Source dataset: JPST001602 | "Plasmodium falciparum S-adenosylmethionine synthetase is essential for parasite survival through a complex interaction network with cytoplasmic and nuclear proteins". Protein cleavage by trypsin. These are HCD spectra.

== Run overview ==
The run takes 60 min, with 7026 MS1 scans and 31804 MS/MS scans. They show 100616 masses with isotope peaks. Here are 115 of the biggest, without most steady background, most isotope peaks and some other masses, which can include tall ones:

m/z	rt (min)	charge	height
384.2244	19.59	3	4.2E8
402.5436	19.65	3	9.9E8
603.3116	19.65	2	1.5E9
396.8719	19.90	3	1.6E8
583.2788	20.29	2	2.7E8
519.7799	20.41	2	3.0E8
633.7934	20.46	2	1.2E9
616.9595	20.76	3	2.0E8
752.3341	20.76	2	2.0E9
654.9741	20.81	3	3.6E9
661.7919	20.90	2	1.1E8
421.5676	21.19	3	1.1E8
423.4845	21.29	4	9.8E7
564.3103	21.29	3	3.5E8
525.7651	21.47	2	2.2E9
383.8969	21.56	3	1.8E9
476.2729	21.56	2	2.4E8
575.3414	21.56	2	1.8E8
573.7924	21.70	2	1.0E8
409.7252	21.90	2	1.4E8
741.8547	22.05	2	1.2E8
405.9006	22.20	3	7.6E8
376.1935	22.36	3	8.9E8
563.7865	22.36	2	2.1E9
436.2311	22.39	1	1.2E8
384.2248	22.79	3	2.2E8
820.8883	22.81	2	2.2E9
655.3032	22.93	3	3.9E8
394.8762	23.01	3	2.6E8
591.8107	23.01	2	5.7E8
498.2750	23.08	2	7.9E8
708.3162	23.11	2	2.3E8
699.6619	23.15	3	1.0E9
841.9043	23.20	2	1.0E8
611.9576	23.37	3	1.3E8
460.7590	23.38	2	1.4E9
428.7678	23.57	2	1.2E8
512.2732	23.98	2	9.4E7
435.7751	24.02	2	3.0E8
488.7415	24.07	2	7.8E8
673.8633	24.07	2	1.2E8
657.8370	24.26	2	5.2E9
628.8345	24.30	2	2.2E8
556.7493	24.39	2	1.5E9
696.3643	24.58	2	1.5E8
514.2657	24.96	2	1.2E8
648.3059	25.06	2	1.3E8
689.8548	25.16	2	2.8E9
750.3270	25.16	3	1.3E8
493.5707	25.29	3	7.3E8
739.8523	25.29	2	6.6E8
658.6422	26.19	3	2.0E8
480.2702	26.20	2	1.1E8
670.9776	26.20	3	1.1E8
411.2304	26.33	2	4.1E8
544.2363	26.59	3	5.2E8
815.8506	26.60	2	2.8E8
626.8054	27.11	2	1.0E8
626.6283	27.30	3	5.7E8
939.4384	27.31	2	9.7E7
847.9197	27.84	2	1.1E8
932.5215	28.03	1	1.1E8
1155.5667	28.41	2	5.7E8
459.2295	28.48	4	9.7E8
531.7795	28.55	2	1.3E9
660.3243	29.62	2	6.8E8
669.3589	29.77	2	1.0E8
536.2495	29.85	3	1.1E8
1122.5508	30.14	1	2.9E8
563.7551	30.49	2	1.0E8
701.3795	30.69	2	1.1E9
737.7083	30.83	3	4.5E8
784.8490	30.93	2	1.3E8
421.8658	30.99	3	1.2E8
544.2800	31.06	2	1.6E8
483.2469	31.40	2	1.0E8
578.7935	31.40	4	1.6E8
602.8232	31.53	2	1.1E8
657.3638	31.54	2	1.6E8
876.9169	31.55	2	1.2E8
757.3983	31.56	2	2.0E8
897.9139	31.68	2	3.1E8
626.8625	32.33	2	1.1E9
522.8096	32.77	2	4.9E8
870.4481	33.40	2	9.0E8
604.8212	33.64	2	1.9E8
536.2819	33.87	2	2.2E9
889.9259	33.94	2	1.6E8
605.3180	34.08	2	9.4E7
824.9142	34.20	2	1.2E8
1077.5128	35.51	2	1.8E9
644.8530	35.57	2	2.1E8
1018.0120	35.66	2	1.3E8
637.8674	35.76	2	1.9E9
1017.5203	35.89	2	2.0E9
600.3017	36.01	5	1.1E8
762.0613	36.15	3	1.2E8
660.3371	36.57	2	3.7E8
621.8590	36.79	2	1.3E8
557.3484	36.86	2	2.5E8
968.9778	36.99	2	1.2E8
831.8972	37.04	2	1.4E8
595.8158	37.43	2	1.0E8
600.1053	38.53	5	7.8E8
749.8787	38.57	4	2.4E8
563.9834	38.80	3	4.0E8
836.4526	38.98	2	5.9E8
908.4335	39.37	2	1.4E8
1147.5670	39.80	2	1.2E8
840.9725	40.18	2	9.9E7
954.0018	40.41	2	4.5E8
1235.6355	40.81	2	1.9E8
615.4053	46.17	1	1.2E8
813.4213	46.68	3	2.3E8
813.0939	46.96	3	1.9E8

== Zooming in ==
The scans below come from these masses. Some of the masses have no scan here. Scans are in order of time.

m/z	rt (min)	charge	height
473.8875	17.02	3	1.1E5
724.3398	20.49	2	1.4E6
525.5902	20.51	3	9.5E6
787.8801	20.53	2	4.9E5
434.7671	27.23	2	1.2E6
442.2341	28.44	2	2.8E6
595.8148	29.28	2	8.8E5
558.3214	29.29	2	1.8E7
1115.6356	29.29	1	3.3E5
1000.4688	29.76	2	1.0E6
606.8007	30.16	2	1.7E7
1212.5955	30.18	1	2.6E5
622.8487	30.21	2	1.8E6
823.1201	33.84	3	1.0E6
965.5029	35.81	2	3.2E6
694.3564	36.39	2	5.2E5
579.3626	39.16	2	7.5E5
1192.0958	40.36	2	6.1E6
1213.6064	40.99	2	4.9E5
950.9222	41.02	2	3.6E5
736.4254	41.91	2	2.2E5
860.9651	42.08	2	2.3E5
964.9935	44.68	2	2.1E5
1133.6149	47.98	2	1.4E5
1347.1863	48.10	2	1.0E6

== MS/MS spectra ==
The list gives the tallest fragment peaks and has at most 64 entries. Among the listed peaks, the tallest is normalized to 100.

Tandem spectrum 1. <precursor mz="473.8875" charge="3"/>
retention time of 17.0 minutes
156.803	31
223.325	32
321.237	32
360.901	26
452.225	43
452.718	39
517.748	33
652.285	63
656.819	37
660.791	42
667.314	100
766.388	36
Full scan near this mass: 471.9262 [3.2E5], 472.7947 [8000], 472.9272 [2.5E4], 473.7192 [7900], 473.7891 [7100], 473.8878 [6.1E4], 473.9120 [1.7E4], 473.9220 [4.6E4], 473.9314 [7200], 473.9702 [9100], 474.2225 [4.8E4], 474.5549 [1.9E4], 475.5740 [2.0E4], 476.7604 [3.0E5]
Peptide matches:
1) VNDGMHVTYNNR (prob. 0.90)
Peak annotations:
y7^2+: 452.225
y8^2+: 517.748
y11-NH3^2+: 652.285
y11^2+: 660.791
y5: 667.314
y6: 766.388

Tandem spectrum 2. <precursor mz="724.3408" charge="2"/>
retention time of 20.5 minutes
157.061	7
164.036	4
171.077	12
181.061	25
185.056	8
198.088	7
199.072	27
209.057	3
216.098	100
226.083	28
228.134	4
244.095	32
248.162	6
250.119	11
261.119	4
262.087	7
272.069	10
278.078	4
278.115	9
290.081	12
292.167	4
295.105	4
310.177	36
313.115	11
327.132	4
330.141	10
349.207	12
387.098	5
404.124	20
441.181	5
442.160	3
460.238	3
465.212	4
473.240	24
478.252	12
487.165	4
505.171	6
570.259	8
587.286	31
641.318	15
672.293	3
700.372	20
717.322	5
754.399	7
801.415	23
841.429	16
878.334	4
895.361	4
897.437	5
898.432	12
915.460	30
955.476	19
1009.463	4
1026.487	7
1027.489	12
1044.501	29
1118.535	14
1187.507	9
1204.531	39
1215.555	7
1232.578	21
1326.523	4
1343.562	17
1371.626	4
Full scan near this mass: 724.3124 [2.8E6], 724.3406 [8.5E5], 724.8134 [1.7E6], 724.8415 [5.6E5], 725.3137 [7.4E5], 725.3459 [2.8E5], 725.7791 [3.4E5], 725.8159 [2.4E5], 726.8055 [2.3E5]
Peptide matches:
1) SQNYNSLYETTK (prob. 0.99)
Peak annotations:
b2-H2O: 198.088
b2-NH3: 199.072
b2: 216.098
y2: 248.162
b3-NH3: 313.115
b3: 330.141
y3: 349.207
y4-H2O: 460.238
y4: 478.252
y5: 641.318
y6: 754.399
y7: 841.429
y8: 955.476
y9: 1118.535
y10-NH3: 1215.555
y10: 1232.578
Probable second peptide in the scan: NEC(+57.02)ENTLNYYK, charge 2, m/z 724.31; its peaks: b2 244.095, y2 310.177, b3 404.124, y3 473.240, y4 587.286, y5 700.372, y6 801.415, y7 915.460, y8 1044.501, y9 1204.531

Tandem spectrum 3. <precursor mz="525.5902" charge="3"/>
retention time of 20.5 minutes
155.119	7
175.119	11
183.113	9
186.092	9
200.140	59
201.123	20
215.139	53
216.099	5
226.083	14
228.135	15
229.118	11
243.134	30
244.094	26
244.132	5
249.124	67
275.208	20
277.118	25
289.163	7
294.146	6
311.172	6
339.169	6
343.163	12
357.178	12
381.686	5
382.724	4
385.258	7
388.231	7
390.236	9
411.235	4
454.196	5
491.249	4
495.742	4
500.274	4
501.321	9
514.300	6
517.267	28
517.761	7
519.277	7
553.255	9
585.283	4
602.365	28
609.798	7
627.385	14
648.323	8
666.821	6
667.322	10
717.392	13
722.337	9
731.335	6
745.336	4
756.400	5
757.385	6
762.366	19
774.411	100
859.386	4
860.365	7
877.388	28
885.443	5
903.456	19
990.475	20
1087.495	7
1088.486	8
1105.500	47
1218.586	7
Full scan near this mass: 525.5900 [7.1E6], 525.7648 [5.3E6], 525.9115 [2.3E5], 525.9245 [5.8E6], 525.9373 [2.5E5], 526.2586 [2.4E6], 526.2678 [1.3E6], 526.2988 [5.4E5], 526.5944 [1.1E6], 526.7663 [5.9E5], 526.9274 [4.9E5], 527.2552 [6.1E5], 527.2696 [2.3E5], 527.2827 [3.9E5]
Peptide matches:
1) IENIDLDNEEDKK (prob. 0.99)
Peak annotations:
a2: 215.139
b2: 243.134
y2: 275.208
b3-H2O: 339.169
internal-NID: 343.163
b3: 357.178
y6^2+: 381.686
y3: 390.236
y8^2+: 495.742
y4: 519.277
y9^2+: 553.255
b5: 585.283
y10^2+: 609.798
y5: 648.323
y11^2+: 666.821
y12-H2O^2+: 722.337
y12^2+: 731.335
y6-NH3: 745.336
y6: 762.366
y7-H2O: 859.386
y7-NH3: 860.365
y7: 877.388
y8: 990.475
y9-H2O: 1087.495
y9-NH3: 1088.486
y9: 1105.500
y10: 1218.586
Probable second peptide in the scan: FEGDTLVNR, charge 2, m/z 525.76; its peaks: y1 175.119, b2 277.118, y2 289.163, y3 388.231, y5 602.365, y6 717.392, y7 774.411, y8 903.456

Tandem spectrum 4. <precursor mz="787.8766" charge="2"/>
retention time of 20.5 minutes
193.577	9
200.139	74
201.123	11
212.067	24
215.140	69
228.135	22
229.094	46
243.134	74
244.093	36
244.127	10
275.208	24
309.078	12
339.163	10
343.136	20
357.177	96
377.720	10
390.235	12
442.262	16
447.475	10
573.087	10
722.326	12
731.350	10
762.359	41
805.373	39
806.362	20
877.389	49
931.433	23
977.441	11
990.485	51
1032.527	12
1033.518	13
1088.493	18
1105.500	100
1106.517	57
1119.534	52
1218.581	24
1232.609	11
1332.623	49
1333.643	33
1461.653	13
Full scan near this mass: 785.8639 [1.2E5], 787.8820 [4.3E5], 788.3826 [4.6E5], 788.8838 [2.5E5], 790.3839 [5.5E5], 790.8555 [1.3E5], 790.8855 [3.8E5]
Same neutral mass as scan 3, at another charge and at about the same time. The peaks in common include that scan's y2, y3, y6, y7, y8, y9, y10 and y12^2+.
Peptide matches:
1) IENIDLDNEEDKK (prob. 0.90)
Peak annotations:
internal-NI-CO: 200.139
a2: 215.140
internal-NI: 228.135
b2: 243.134
internal-EN: 244.093
internal-DK: 244.127
y2: 275.208
b3-H2O: 339.163
b3: 357.177
y3: 390.235
y12-H2O^2+: 722.326
y12^2+: 731.350
y6: 762.359
y7: 877.389
y8: 990.485
y9: 1105.500
y10: 1218.581
y11: 1332.623
y12: 1461.653

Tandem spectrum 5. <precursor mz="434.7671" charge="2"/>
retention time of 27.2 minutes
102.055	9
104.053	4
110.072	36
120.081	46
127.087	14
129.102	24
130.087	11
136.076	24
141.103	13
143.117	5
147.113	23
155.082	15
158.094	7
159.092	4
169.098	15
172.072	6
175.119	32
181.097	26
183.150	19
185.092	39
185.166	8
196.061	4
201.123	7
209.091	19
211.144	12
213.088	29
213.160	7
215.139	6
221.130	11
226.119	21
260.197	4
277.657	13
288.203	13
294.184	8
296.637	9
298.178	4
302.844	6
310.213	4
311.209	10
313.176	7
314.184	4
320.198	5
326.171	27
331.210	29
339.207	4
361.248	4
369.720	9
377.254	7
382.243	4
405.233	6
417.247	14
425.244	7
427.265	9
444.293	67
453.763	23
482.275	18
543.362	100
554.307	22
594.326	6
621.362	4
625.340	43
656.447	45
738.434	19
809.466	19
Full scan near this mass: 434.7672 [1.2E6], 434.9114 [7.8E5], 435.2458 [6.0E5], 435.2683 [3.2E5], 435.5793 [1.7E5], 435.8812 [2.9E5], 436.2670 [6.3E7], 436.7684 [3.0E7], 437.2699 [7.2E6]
Peptide matches:
1) DPIVIGVR (prob. 0.99)
Peak annotations:
y1-NH3: 158.094
y1: 175.119
a2: 185.092
b2: 213.088
a3: 298.178
internal-PIV: 310.213
y3-NH3: 314.184
b3: 326.171
y3: 331.210
y7^2+: 377.254
b4: 425.244
y4-NH3: 427.265
y4: 444.293
y5: 543.362
y6: 656.447
Probable second peptide in the scan: EPLGPALAHELR, charge 3, m/z 434.91; its peaks: y2 288.203, y3 417.247, y4 554.307, y5 625.340, y7 809.466

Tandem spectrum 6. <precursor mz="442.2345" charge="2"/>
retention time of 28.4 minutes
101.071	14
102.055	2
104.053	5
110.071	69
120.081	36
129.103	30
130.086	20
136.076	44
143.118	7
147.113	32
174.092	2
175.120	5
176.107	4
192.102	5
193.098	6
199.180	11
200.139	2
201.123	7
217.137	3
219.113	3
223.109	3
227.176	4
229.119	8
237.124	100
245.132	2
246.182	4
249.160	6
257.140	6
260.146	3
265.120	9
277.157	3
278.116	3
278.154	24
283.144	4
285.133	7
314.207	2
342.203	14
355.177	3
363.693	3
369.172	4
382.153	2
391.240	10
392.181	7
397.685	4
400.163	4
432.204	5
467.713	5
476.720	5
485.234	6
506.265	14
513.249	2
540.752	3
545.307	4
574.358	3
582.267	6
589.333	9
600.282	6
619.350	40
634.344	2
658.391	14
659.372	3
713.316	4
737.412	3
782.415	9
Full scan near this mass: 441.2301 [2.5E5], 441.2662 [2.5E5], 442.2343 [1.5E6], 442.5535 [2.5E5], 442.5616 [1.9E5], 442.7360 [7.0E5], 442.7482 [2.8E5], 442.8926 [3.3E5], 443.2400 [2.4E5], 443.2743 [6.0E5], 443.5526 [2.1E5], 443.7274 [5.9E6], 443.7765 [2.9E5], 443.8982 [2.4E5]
Peptide matches:
1) TYLDIMK (prob. 0.99)
Peak annotations:
imm M: 104.053
y1-H2O: 129.103
y1-NH3: 130.086
imm Y: 136.076
y1: 147.113
internal-LD-CO: 201.123
internal-IM-CO: 217.137
internal-LD: 229.119
a2: 237.124
internal-IM: 245.132
internal-YL-CO: 249.160
b2: 265.120
internal-YL: 277.157
y2: 278.154
internal-LDI: 342.203
y3: 391.240
internal-YLD: 392.181
y4: 506.265
y5: 619.350
y6: 782.415

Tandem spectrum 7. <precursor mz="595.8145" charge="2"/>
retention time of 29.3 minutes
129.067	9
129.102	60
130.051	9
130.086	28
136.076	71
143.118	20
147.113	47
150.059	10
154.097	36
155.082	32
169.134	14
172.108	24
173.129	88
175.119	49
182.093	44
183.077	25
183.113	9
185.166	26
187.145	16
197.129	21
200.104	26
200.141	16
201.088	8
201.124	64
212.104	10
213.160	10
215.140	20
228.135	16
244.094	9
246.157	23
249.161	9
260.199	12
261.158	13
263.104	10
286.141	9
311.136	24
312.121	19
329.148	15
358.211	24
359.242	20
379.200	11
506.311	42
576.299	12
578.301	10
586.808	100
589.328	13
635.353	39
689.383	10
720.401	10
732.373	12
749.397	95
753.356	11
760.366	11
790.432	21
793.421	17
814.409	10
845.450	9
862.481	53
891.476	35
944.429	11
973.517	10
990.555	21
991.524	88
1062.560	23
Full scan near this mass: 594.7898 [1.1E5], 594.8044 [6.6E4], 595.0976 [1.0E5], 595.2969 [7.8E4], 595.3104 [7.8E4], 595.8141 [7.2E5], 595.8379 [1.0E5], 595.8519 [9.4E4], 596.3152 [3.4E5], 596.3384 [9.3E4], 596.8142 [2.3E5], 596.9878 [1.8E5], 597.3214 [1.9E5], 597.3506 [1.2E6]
Peptide matches:
1) QAELNEFLAR (prob. 0.99)
Peak annotations:
a2: 172.108
y1: 175.119
b2-H2O: 182.093
b2-NH3: 183.077
b2: 200.104
internal-LN-CO: 200.141
internal-AE: 201.088
internal-LN: 228.135
internal-NE: 244.094
y2: 246.157
internal-FL: 261.158
b3-H2O: 311.136
b3-NH3: 312.121
b3: 329.148
y3: 359.242
y4: 506.311
prec-H2O^2+: 586.808
y5: 635.353
y6-NH3: 732.373
y6: 749.397
y7-NH3: 845.450
y7: 862.481
y8-H2O: 973.517
y8: 991.524
y9: 1062.560

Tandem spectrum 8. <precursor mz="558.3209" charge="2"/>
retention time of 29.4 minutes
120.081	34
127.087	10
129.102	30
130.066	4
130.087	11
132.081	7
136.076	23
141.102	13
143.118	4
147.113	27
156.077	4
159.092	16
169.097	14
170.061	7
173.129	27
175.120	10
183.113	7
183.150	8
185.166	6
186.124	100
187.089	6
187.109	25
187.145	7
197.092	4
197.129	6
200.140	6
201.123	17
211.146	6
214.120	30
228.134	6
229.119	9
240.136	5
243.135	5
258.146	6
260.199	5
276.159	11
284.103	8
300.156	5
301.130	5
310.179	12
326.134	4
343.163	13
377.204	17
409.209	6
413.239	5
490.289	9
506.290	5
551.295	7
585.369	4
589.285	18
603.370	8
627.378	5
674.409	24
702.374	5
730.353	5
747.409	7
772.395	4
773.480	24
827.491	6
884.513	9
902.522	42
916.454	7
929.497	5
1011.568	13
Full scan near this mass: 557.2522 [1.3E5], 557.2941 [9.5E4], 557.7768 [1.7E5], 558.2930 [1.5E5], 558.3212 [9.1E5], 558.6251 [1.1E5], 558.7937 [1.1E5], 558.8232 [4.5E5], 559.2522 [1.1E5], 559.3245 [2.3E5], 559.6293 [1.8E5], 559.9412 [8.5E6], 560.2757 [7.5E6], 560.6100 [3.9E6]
Peptide matches:
1) NVEVALLTEK (prob. 0.99)
Peak annotations:
y1-H2O: 129.102
y1-NH3: 130.087
y1: 147.113
a2: 186.124
b2-NH3: 197.092
internal-VE-CO: 201.123
b2: 214.120
internal-VE: 229.119
y2-H2O: 258.146
y2: 276.159
internal-EVA: 300.156
b3-NH3: 326.134
b3: 343.163
y3: 377.204
internal-EVAL: 413.239
y4: 490.289
y5-H2O: 585.369
y5: 603.370
y6: 674.409
y7: 773.480
y8-H2O: 884.513
y8: 902.522

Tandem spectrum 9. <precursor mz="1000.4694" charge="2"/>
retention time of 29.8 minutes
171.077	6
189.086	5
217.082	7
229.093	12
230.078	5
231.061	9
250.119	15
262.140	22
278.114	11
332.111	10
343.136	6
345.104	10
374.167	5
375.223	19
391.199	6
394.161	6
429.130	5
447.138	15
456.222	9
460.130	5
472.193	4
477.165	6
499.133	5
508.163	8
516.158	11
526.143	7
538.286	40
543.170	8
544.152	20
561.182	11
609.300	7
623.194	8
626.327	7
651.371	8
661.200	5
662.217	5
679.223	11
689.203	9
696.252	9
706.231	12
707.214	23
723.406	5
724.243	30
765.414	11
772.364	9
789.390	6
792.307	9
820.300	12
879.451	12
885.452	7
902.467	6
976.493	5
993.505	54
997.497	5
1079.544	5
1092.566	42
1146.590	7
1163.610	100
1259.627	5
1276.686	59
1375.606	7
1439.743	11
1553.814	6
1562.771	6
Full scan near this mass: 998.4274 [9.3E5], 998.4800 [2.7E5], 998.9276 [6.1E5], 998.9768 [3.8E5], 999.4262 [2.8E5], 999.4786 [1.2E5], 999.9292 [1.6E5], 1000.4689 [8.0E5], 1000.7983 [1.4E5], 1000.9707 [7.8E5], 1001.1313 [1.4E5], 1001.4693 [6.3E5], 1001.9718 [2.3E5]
Peptide matches:
1) TDDDNYIAVNNNLYLDK (prob. 0.99)
Peak annotations:
a2: 189.086
b2: 217.082
internal-NN: 229.093
internal-DN: 230.078
internal-DD: 231.061
internal-NY-CO: 250.119
y2: 262.140
internal-NY: 278.114
b3: 332.111
internal-NNN: 343.136
internal-DDN: 345.104
y3: 375.223
internal-NYI: 391.199
b4-H2O: 429.130
b4: 447.138
internal-NNNL: 456.222
internal-DDDN: 460.130
y4: 538.286
b5-H2O: 543.170
b5-NH3: 544.152
b5: 561.182
y5: 651.371
a6: 696.252
b6-H2O: 706.231
b6-NH3: 707.214
b6: 724.243
y6: 765.414
b7-NH3: 820.300
y7: 879.451
y8-NH3: 976.493
y8: 993.505
y9: 1092.566
y10-NH3: 1146.590
y10: 1163.610
y11: 1276.686
y12: 1439.743
y13: 1553.814

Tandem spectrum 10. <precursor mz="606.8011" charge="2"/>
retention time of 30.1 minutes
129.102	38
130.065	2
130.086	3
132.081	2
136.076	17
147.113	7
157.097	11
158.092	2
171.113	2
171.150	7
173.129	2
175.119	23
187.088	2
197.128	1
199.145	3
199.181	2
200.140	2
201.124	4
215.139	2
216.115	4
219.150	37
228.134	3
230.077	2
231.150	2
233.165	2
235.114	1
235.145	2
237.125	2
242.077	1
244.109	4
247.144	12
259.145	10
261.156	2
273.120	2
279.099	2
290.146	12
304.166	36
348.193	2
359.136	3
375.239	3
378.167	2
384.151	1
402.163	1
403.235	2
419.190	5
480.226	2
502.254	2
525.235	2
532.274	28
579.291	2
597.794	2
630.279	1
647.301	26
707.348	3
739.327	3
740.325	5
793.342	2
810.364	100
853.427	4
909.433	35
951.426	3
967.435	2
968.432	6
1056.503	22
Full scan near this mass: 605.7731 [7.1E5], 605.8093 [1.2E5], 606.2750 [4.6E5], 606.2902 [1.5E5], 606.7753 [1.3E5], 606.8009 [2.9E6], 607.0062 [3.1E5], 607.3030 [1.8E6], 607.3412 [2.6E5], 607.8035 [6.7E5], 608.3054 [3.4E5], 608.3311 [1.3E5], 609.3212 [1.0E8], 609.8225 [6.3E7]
Peptide matches:
1) GVFVYDIEDR (prob. 0.99)
Peak annotations:
a2: 129.102
imm Y: 136.076
b2: 157.097
y1-NH3: 158.092
y1: 175.119
internal-VF-CO: 219.150
internal-VF: 247.144
y2-NH3: 273.120
internal-YD: 279.099
y2: 290.146
b3: 304.166
a4: 375.239
internal-VYD: 378.167
y3-NH3: 402.163
b4: 403.235
y3: 419.190
internal-FVYD: 525.235
y4: 532.274
prec-H2O^2+: 597.794
y5-NH3: 630.279
y5: 647.301
y6-NH3: 793.342
y6: 810.364
y7: 909.433
y8: 1056.503

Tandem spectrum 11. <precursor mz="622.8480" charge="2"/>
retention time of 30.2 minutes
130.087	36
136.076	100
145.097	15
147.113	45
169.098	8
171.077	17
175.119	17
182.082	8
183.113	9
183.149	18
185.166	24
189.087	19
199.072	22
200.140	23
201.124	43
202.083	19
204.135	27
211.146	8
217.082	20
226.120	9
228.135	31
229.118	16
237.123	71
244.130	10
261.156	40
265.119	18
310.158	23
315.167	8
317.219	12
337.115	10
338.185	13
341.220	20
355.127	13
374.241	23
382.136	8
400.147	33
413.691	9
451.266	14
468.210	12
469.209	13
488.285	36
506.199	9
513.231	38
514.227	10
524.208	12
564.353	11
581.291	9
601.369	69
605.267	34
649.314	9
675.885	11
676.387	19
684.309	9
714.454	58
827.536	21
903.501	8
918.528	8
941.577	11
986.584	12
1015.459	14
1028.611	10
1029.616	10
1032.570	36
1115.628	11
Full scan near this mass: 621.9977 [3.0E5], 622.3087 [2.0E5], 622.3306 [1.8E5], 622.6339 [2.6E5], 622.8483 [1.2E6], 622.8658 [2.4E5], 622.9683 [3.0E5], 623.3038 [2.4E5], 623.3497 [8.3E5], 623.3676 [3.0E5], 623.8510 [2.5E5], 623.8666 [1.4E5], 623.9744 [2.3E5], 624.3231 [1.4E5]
Peptide matches:
1) ESSNLLLNLNK (prob. 0.99)
Peak annotations:
y1-NH3: 130.087
y1: 147.113
a2: 189.087
b2-H2O: 199.072
b2: 217.082
y2-NH3: 244.130
y2: 261.156
internal-SNL: 315.167
internal-NLL: 341.220
y3: 374.241
b4-H2O: 400.147
y4: 488.285
b5-H2O: 513.231
y5: 601.369
y6: 714.454
y7: 827.536
y8: 941.577
y9: 1028.611
y9 13C: 1029.616

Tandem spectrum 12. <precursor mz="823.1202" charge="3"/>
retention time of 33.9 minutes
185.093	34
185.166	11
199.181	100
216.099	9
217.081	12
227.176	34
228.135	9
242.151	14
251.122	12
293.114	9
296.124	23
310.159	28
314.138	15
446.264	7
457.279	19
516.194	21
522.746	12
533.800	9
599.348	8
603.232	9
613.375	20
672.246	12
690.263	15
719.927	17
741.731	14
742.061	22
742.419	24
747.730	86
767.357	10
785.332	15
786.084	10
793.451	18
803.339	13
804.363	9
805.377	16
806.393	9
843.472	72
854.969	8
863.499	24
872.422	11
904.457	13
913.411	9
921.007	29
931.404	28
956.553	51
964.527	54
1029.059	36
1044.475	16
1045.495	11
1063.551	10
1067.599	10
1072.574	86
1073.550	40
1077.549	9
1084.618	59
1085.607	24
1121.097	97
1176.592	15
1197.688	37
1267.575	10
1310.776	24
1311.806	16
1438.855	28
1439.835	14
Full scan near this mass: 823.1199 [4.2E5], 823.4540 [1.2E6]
Peptide matches:
1) ILPSESDSSIQLLQITERPNVK (prob. 0.99)
Peak annotations:
internal-PS: 185.093
a2: 199.181
internal-SE: 217.081
b2: 227.176
internal-IQ: 242.151
internal-PSE-H2O: 296.124
internal-PSE: 314.138
y4: 457.279
internal-PSESD: 516.194
y9-H2O^2+: 533.800
y10^2+: 599.348
internal-PSESDS: 603.232
y5: 613.375
y12^2+: 719.927
y6: 742.419
y20^3+: 747.730
y7: 843.472
y15-NH3^2+: 854.969
y15^2+: 863.499
y16^2+: 921.007
y8: 956.553
y17^2+: 964.527
y18^2+: 1029.059
y19-H2O^2+: 1063.551
y9-NH3: 1067.599
y19^2+: 1072.574
y9: 1084.618
y20^2+: 1121.097
y10: 1197.688
y11: 1310.776
y12: 1438.855

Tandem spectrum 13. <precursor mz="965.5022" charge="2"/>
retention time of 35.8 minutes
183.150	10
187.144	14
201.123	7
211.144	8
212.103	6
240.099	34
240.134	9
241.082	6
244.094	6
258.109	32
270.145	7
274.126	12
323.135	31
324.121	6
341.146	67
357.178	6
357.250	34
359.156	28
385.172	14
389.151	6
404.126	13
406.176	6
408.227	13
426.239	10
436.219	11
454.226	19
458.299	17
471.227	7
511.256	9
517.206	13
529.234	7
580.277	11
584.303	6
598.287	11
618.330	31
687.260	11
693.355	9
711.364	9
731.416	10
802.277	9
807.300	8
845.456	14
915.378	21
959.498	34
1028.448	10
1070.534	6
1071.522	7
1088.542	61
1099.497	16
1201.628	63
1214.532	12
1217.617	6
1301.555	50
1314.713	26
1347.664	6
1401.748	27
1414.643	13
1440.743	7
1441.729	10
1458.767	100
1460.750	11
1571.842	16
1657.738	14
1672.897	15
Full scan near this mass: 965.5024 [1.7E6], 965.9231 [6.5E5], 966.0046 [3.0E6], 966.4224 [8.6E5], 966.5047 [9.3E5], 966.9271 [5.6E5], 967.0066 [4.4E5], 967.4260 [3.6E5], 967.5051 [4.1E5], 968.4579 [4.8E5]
Peptide matches:
1) EQTIGSLIENNIC(+57.02)TPIK (prob. 0.99)
Peak annotations:
internal-PI-CO: 183.150
internal-SL: 201.123
internal-PI: 211.144
b2-H2O: 240.099
b2-NH3: 241.082
internal-EN: 244.094
b2: 258.109
b3-H2O: 341.146
internal-IEN: 357.178
y3: 357.250
b3: 359.156
b4-H2O: 454.226
y4: 458.299
b5-H2O: 511.256
b6-H2O: 598.287
y5: 618.330
b7-H2O: 711.364
y6: 731.416
y7: 845.456
y8: 959.498
y9-H2O: 1070.534
y9-NH3: 1071.522
y9: 1088.542
y10: 1201.628
y11: 1314.713
y12: 1401.748
y13-H2O: 1440.743
y13-NH3: 1441.729
y13: 1458.767
y14: 1571.842
y15: 1672.897

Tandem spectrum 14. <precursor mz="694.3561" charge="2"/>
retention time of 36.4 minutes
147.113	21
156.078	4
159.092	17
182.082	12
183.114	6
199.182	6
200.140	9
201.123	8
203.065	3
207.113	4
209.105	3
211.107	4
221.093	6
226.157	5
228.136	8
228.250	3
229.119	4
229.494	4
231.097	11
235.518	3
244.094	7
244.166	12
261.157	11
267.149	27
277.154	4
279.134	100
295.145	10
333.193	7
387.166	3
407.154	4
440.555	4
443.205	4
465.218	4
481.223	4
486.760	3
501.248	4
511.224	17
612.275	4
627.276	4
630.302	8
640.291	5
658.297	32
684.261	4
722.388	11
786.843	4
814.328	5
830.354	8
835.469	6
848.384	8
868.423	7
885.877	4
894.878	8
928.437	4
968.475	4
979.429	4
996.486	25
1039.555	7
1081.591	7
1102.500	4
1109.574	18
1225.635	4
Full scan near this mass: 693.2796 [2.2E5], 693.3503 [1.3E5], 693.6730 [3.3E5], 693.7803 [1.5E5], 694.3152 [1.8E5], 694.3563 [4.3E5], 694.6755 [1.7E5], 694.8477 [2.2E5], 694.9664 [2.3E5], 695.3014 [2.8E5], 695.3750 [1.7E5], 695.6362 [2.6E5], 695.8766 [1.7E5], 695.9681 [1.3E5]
Peptide matches:
1) SQSAHFPLQLPY (prob. 0.98)
Peak annotations:
y1: 182.082
y2: 279.134
internal-SAHF: 443.205
b5: 511.224
a6: 630.302
b6-H2O: 640.291
b6: 658.297
b8: 868.423
b9: 996.486
b10: 1109.574

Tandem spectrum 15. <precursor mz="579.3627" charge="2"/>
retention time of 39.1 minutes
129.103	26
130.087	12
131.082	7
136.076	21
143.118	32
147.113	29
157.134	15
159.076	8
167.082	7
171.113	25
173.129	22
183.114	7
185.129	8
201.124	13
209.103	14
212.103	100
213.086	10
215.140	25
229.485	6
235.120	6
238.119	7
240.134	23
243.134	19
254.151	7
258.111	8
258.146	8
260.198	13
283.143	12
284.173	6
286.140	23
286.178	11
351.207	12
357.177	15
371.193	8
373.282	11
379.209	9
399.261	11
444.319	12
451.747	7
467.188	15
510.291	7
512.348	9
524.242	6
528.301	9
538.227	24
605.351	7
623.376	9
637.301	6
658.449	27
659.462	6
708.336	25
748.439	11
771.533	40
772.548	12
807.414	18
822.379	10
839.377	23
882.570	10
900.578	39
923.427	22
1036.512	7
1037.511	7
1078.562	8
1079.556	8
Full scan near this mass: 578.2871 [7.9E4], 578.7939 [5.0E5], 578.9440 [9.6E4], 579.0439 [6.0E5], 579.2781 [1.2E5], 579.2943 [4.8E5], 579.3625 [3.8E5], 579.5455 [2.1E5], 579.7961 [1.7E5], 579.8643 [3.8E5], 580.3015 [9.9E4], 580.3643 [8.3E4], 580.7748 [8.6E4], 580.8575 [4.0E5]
Peptide matches:
1) GSIELTLALIK (prob. 0.99)
Peak annotations:
y1-H2O: 129.103
y1-NH3: 130.087
y1: 147.113
b3-H2O: 240.134
b3: 258.146
y2: 260.198
internal-TLA: 286.178
y3: 373.282
internal-LTLA: 399.261
y4: 444.319
y6: 658.449
y7: 771.533
y8-H2O: 882.570
y8: 900.578

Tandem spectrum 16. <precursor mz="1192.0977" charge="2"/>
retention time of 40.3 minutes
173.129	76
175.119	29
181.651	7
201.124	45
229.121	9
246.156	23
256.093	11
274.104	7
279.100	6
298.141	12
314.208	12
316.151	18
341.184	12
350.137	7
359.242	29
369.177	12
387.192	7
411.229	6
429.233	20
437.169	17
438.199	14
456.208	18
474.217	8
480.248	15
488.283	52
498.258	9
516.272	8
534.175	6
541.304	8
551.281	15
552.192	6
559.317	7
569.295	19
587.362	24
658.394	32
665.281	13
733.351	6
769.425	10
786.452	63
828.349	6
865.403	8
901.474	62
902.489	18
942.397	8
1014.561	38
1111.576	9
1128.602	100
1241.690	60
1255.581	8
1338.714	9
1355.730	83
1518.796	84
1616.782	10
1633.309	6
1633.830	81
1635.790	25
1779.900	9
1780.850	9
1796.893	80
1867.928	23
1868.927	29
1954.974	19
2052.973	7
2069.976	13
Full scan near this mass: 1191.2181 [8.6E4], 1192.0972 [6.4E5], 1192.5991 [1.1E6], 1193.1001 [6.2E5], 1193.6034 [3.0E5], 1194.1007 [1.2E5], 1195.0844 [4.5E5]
Peptide matches:
1) SILDSAYDYNLNLDQAVELAR (prob. 0.99)
Peak annotations:
a2: 173.129
y1: 175.119
b2: 201.124
internal-LD: 229.121
y2: 246.156
internal-DSA-H2O: 256.093
internal-DSA: 274.104
internal-YD: 279.100
internal-LDS-H2O: 298.141
b3: 314.208
internal-LDS: 316.151
internal-AYD: 350.137
y3: 359.242
internal-LDSA: 387.192
b4-H2O: 411.229
b4: 429.233
internal-DSAY: 437.169
y4: 488.283
b5-H2O: 498.258
b5: 516.272
b6-H2O: 569.295
y5: 587.362
y6: 658.394
y7-NH3: 769.425
y7: 786.452
b8: 865.403
y8: 901.474
y9: 1014.561
y10-NH3: 1111.576
y10: 1128.602
y11: 1241.690
b11: 1255.581
y12-NH3: 1338.714
y12: 1355.730
y13: 1518.796
y14-NH3: 1616.782
y14: 1633.830
y15: 1796.893
y16: 1867.928
y16 13C: 1868.927
y17: 1954.974
y18-NH3: 2052.973
y18: 2069.976

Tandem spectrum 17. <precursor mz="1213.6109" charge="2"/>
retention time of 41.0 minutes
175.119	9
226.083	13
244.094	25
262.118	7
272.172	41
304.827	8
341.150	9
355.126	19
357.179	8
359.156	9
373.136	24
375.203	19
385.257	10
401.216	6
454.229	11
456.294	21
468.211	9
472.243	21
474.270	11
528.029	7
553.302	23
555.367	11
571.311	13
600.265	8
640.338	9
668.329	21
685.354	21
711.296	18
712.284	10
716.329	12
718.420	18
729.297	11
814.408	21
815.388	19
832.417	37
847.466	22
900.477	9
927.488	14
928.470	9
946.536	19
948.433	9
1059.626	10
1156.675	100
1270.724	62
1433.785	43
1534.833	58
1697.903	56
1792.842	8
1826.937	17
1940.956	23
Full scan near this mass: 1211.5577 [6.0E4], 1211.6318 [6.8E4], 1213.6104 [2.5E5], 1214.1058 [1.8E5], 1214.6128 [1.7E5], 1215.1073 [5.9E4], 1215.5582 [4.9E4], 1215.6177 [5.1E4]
Peptide matches:
1) ENELNEYTYNPIVEYVALPR (prob. 0.90)
Peak annotations:
y1: 175.119
b2-H2O: 226.083
b2: 244.094
y2: 272.172
b3-H2O: 355.126
internal-NEL: 357.179
b3: 373.136
y3: 385.257
y4: 456.294
b4-H2O: 468.211
y5: 555.367
b5: 600.265
b6-H2O: 711.296
b6-NH3: 712.284
y6: 718.420
b6: 729.297
y7: 847.466
y8: 946.536
y9: 1059.626
y10: 1156.675
y11: 1270.724
y12: 1433.785
y13: 1534.833
y14: 1697.903
y15: 1826.937
y16: 1940.956

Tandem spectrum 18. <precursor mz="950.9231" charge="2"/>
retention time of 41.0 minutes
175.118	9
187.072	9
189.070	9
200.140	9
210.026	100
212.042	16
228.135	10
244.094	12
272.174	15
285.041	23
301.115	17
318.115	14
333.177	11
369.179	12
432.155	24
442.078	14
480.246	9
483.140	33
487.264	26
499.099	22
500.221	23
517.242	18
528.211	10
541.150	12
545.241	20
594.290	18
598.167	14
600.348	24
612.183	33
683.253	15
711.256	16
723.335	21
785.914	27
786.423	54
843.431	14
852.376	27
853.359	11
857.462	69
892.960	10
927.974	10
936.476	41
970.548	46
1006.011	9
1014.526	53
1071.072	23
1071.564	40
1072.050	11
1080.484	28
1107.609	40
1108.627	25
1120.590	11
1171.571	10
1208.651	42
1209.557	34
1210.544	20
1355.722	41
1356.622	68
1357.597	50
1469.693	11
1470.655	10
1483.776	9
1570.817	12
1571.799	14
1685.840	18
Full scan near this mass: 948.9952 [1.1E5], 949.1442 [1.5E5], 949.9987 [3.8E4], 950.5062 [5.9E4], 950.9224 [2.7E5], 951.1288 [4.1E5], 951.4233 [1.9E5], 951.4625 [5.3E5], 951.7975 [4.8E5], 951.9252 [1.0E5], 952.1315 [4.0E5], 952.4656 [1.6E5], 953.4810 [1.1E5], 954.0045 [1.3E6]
Peptide matches:
1) MGENIFEEVEENFGEK (prob. 0.99)
Peak annotations:
b2: 189.070
b3: 318.115
y3: 333.177
b4: 432.155
y4: 480.246
a5: 517.242
b5-NH3: 528.211
b5: 545.241
y5: 594.290
y6: 723.335
y7: 852.376
y9: 1080.484
y12: 1469.693

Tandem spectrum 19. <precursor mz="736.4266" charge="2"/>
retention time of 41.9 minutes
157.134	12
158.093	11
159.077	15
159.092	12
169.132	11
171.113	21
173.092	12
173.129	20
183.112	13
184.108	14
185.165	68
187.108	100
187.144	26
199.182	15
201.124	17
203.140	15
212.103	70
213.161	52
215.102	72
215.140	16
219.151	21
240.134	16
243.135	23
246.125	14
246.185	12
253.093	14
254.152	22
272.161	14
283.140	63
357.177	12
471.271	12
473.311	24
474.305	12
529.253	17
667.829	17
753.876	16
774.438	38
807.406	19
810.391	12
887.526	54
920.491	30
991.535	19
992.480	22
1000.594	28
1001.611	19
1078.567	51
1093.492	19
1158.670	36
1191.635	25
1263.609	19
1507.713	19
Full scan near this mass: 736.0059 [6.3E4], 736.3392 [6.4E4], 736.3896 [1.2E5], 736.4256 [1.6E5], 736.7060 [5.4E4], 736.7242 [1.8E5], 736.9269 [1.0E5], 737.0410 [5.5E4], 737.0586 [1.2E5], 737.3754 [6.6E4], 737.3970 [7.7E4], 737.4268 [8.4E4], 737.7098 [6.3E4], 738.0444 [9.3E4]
Peptide matches:
1) DVVGTLIDSVNIVK (prob. 0.99)
Peak annotations:
a2: 187.108
b2: 215.102
y2: 246.185
internal-GTL-H2O: 254.152
internal-GTL: 272.161
y4: 473.311
y7: 774.438
y8: 887.526
y9: 1000.594
y11: 1158.670

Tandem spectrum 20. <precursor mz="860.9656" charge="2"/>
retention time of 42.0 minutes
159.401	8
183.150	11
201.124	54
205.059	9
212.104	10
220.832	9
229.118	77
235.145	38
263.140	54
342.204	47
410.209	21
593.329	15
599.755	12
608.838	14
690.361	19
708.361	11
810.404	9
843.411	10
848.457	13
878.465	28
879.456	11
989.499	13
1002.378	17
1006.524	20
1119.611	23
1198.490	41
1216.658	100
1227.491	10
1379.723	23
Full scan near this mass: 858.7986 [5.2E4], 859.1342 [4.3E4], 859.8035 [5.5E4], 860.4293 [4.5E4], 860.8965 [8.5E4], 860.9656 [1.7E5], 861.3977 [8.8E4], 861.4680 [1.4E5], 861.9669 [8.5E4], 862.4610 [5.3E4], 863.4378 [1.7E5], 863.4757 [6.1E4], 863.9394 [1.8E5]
Peptide matches:
1) DLIYPLQGIDGEFIK (prob. 0.99)
Peak annotations:
a2: 201.124
b2: 229.118
b3: 342.204
y5: 593.329
y11^2+: 608.838
y12^2+: 690.361
y6: 708.361
y8: 878.465
y9-NH3: 989.499
y9: 1006.524
y10: 1119.611
y11: 1216.658
y12: 1379.723

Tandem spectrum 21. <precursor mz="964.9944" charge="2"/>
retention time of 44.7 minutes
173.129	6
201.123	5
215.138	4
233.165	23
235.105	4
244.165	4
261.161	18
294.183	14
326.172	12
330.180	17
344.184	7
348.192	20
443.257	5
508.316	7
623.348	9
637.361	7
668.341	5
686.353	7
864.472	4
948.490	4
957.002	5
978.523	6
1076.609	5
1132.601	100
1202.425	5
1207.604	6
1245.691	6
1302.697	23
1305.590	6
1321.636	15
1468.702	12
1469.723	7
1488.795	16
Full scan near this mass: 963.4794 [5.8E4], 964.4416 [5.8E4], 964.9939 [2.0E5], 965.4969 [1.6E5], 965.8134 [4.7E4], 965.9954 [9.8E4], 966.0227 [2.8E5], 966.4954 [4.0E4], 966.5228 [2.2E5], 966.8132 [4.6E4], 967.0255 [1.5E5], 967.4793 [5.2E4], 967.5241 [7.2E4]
Peptide matches:
1) LFSLFNDNNNLETIFK (prob. 0.99)
Peak annotations:
a2: 233.165
b2: 261.161
y2: 294.183
internal-LET-H2O: 326.172
b3-H2O: 330.180
internal-LET: 344.184
b3: 348.192
b4-H2O: 443.257
y4: 508.316
y5: 637.361
y7: 864.472
y8: 978.523
y10: 1207.604
y11: 1321.636
y12: 1468.702

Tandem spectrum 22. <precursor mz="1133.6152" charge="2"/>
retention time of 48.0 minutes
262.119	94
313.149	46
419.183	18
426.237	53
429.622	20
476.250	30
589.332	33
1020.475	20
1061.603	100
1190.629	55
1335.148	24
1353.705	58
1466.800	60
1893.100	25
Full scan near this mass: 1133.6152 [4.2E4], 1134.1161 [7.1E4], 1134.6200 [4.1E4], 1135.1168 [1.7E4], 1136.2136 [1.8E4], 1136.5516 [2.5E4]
Peptide matches:
1) FNIPTNILYEPIYVLSGGQK (prob. 0.90)
Peak annotations:
b2: 262.119
internal-PTN: 313.149
internal-NIPT: 426.237
y5: 476.250
y6: 589.332
y10: 1061.603
y11: 1190.629
y12: 1353.705
y13: 1466.800

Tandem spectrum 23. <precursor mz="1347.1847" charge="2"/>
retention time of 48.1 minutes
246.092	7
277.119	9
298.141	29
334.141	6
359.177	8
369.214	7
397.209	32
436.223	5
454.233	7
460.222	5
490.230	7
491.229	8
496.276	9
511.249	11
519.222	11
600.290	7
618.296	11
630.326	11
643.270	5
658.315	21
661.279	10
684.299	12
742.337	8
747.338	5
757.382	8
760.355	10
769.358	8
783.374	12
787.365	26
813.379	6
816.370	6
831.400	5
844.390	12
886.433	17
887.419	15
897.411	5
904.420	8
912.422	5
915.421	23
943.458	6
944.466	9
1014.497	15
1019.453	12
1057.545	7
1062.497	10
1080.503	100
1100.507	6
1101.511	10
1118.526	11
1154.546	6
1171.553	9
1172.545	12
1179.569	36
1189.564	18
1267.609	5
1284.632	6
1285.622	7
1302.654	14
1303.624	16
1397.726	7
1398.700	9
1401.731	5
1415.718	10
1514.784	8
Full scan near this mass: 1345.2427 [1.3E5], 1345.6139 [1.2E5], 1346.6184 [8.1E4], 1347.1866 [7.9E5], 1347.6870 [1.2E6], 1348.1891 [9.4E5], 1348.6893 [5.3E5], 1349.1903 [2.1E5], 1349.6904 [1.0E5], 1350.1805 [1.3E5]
Peptide matches:
1) NMITGTSQADVALLVVPAEVGGFEGAF (prob. 0.99)
Peak annotations:
b2: 246.092
internal-FE: 277.119
internal-PAE: 298.141
internal-GFE: 334.141
b3: 359.177
internal-VPAE: 397.209
internal-PAEVG: 454.233
b4: 460.222
b6-H2O: 600.290
b6: 618.296
y7: 684.299
y8: 783.374
b8-NH3: 816.370
b9: 904.420
y9: 912.422
b10: 1019.453
y11-H2O: 1062.497
y11: 1080.503
b11-H2O: 1100.507
b11-NH3: 1101.511
b11: 1118.526
b12-H2O: 1171.553
b12-NH3: 1172.545
y12: 1179.569
b12: 1189.564
b13-H2O: 1284.632
b13-NH3: 1285.622
b13: 1302.654
b14-H2O: 1397.726
b14-NH3: 1398.700
b14: 1415.718
b15: 1514.784

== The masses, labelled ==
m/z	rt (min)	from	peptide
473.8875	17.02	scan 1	VNDGMHVTYNNR
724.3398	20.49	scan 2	SQNYNSLYETTK
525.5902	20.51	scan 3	IENIDLDNEEDKK
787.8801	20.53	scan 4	IENIDLDNEEDKK
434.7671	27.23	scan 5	DPIVIGVR
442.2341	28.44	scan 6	TYLDIMK
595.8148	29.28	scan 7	QAELNEFLAR
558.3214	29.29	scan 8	NVEVALLTEK
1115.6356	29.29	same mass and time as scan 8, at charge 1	NVEVALLTEK
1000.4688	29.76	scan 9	TDDDNYIAVNNNLYLDK
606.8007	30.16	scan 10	GVFVYDIEDR
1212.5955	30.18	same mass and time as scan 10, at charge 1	GVFVYDIEDR
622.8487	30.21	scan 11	ESSNLLLNLNK
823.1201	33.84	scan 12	ILPSESDSSIQLLQITERPNVK
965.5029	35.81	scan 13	EQTIGSLIENNIC(+57.02)TPIK
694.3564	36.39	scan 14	SQSAHFPLQLPY
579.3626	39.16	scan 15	GSIELTLALIK
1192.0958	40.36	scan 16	SILDSAYDYNLNLDQAVELAR
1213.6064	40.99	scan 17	ENELNEYTYNPIVEYVALPR
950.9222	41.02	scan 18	MGENIFEEVEENFGEK
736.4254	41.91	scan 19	DVVGTLIDSVNIVK
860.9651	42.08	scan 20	DLIYPLQGIDGEFIK
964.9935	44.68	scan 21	LFSLFNDNNNLETIFK
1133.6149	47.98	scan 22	FNIPTNILYEPIYVLSGGQK
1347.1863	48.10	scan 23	NMITGTSQADVALLVVPAEVGGFEGAF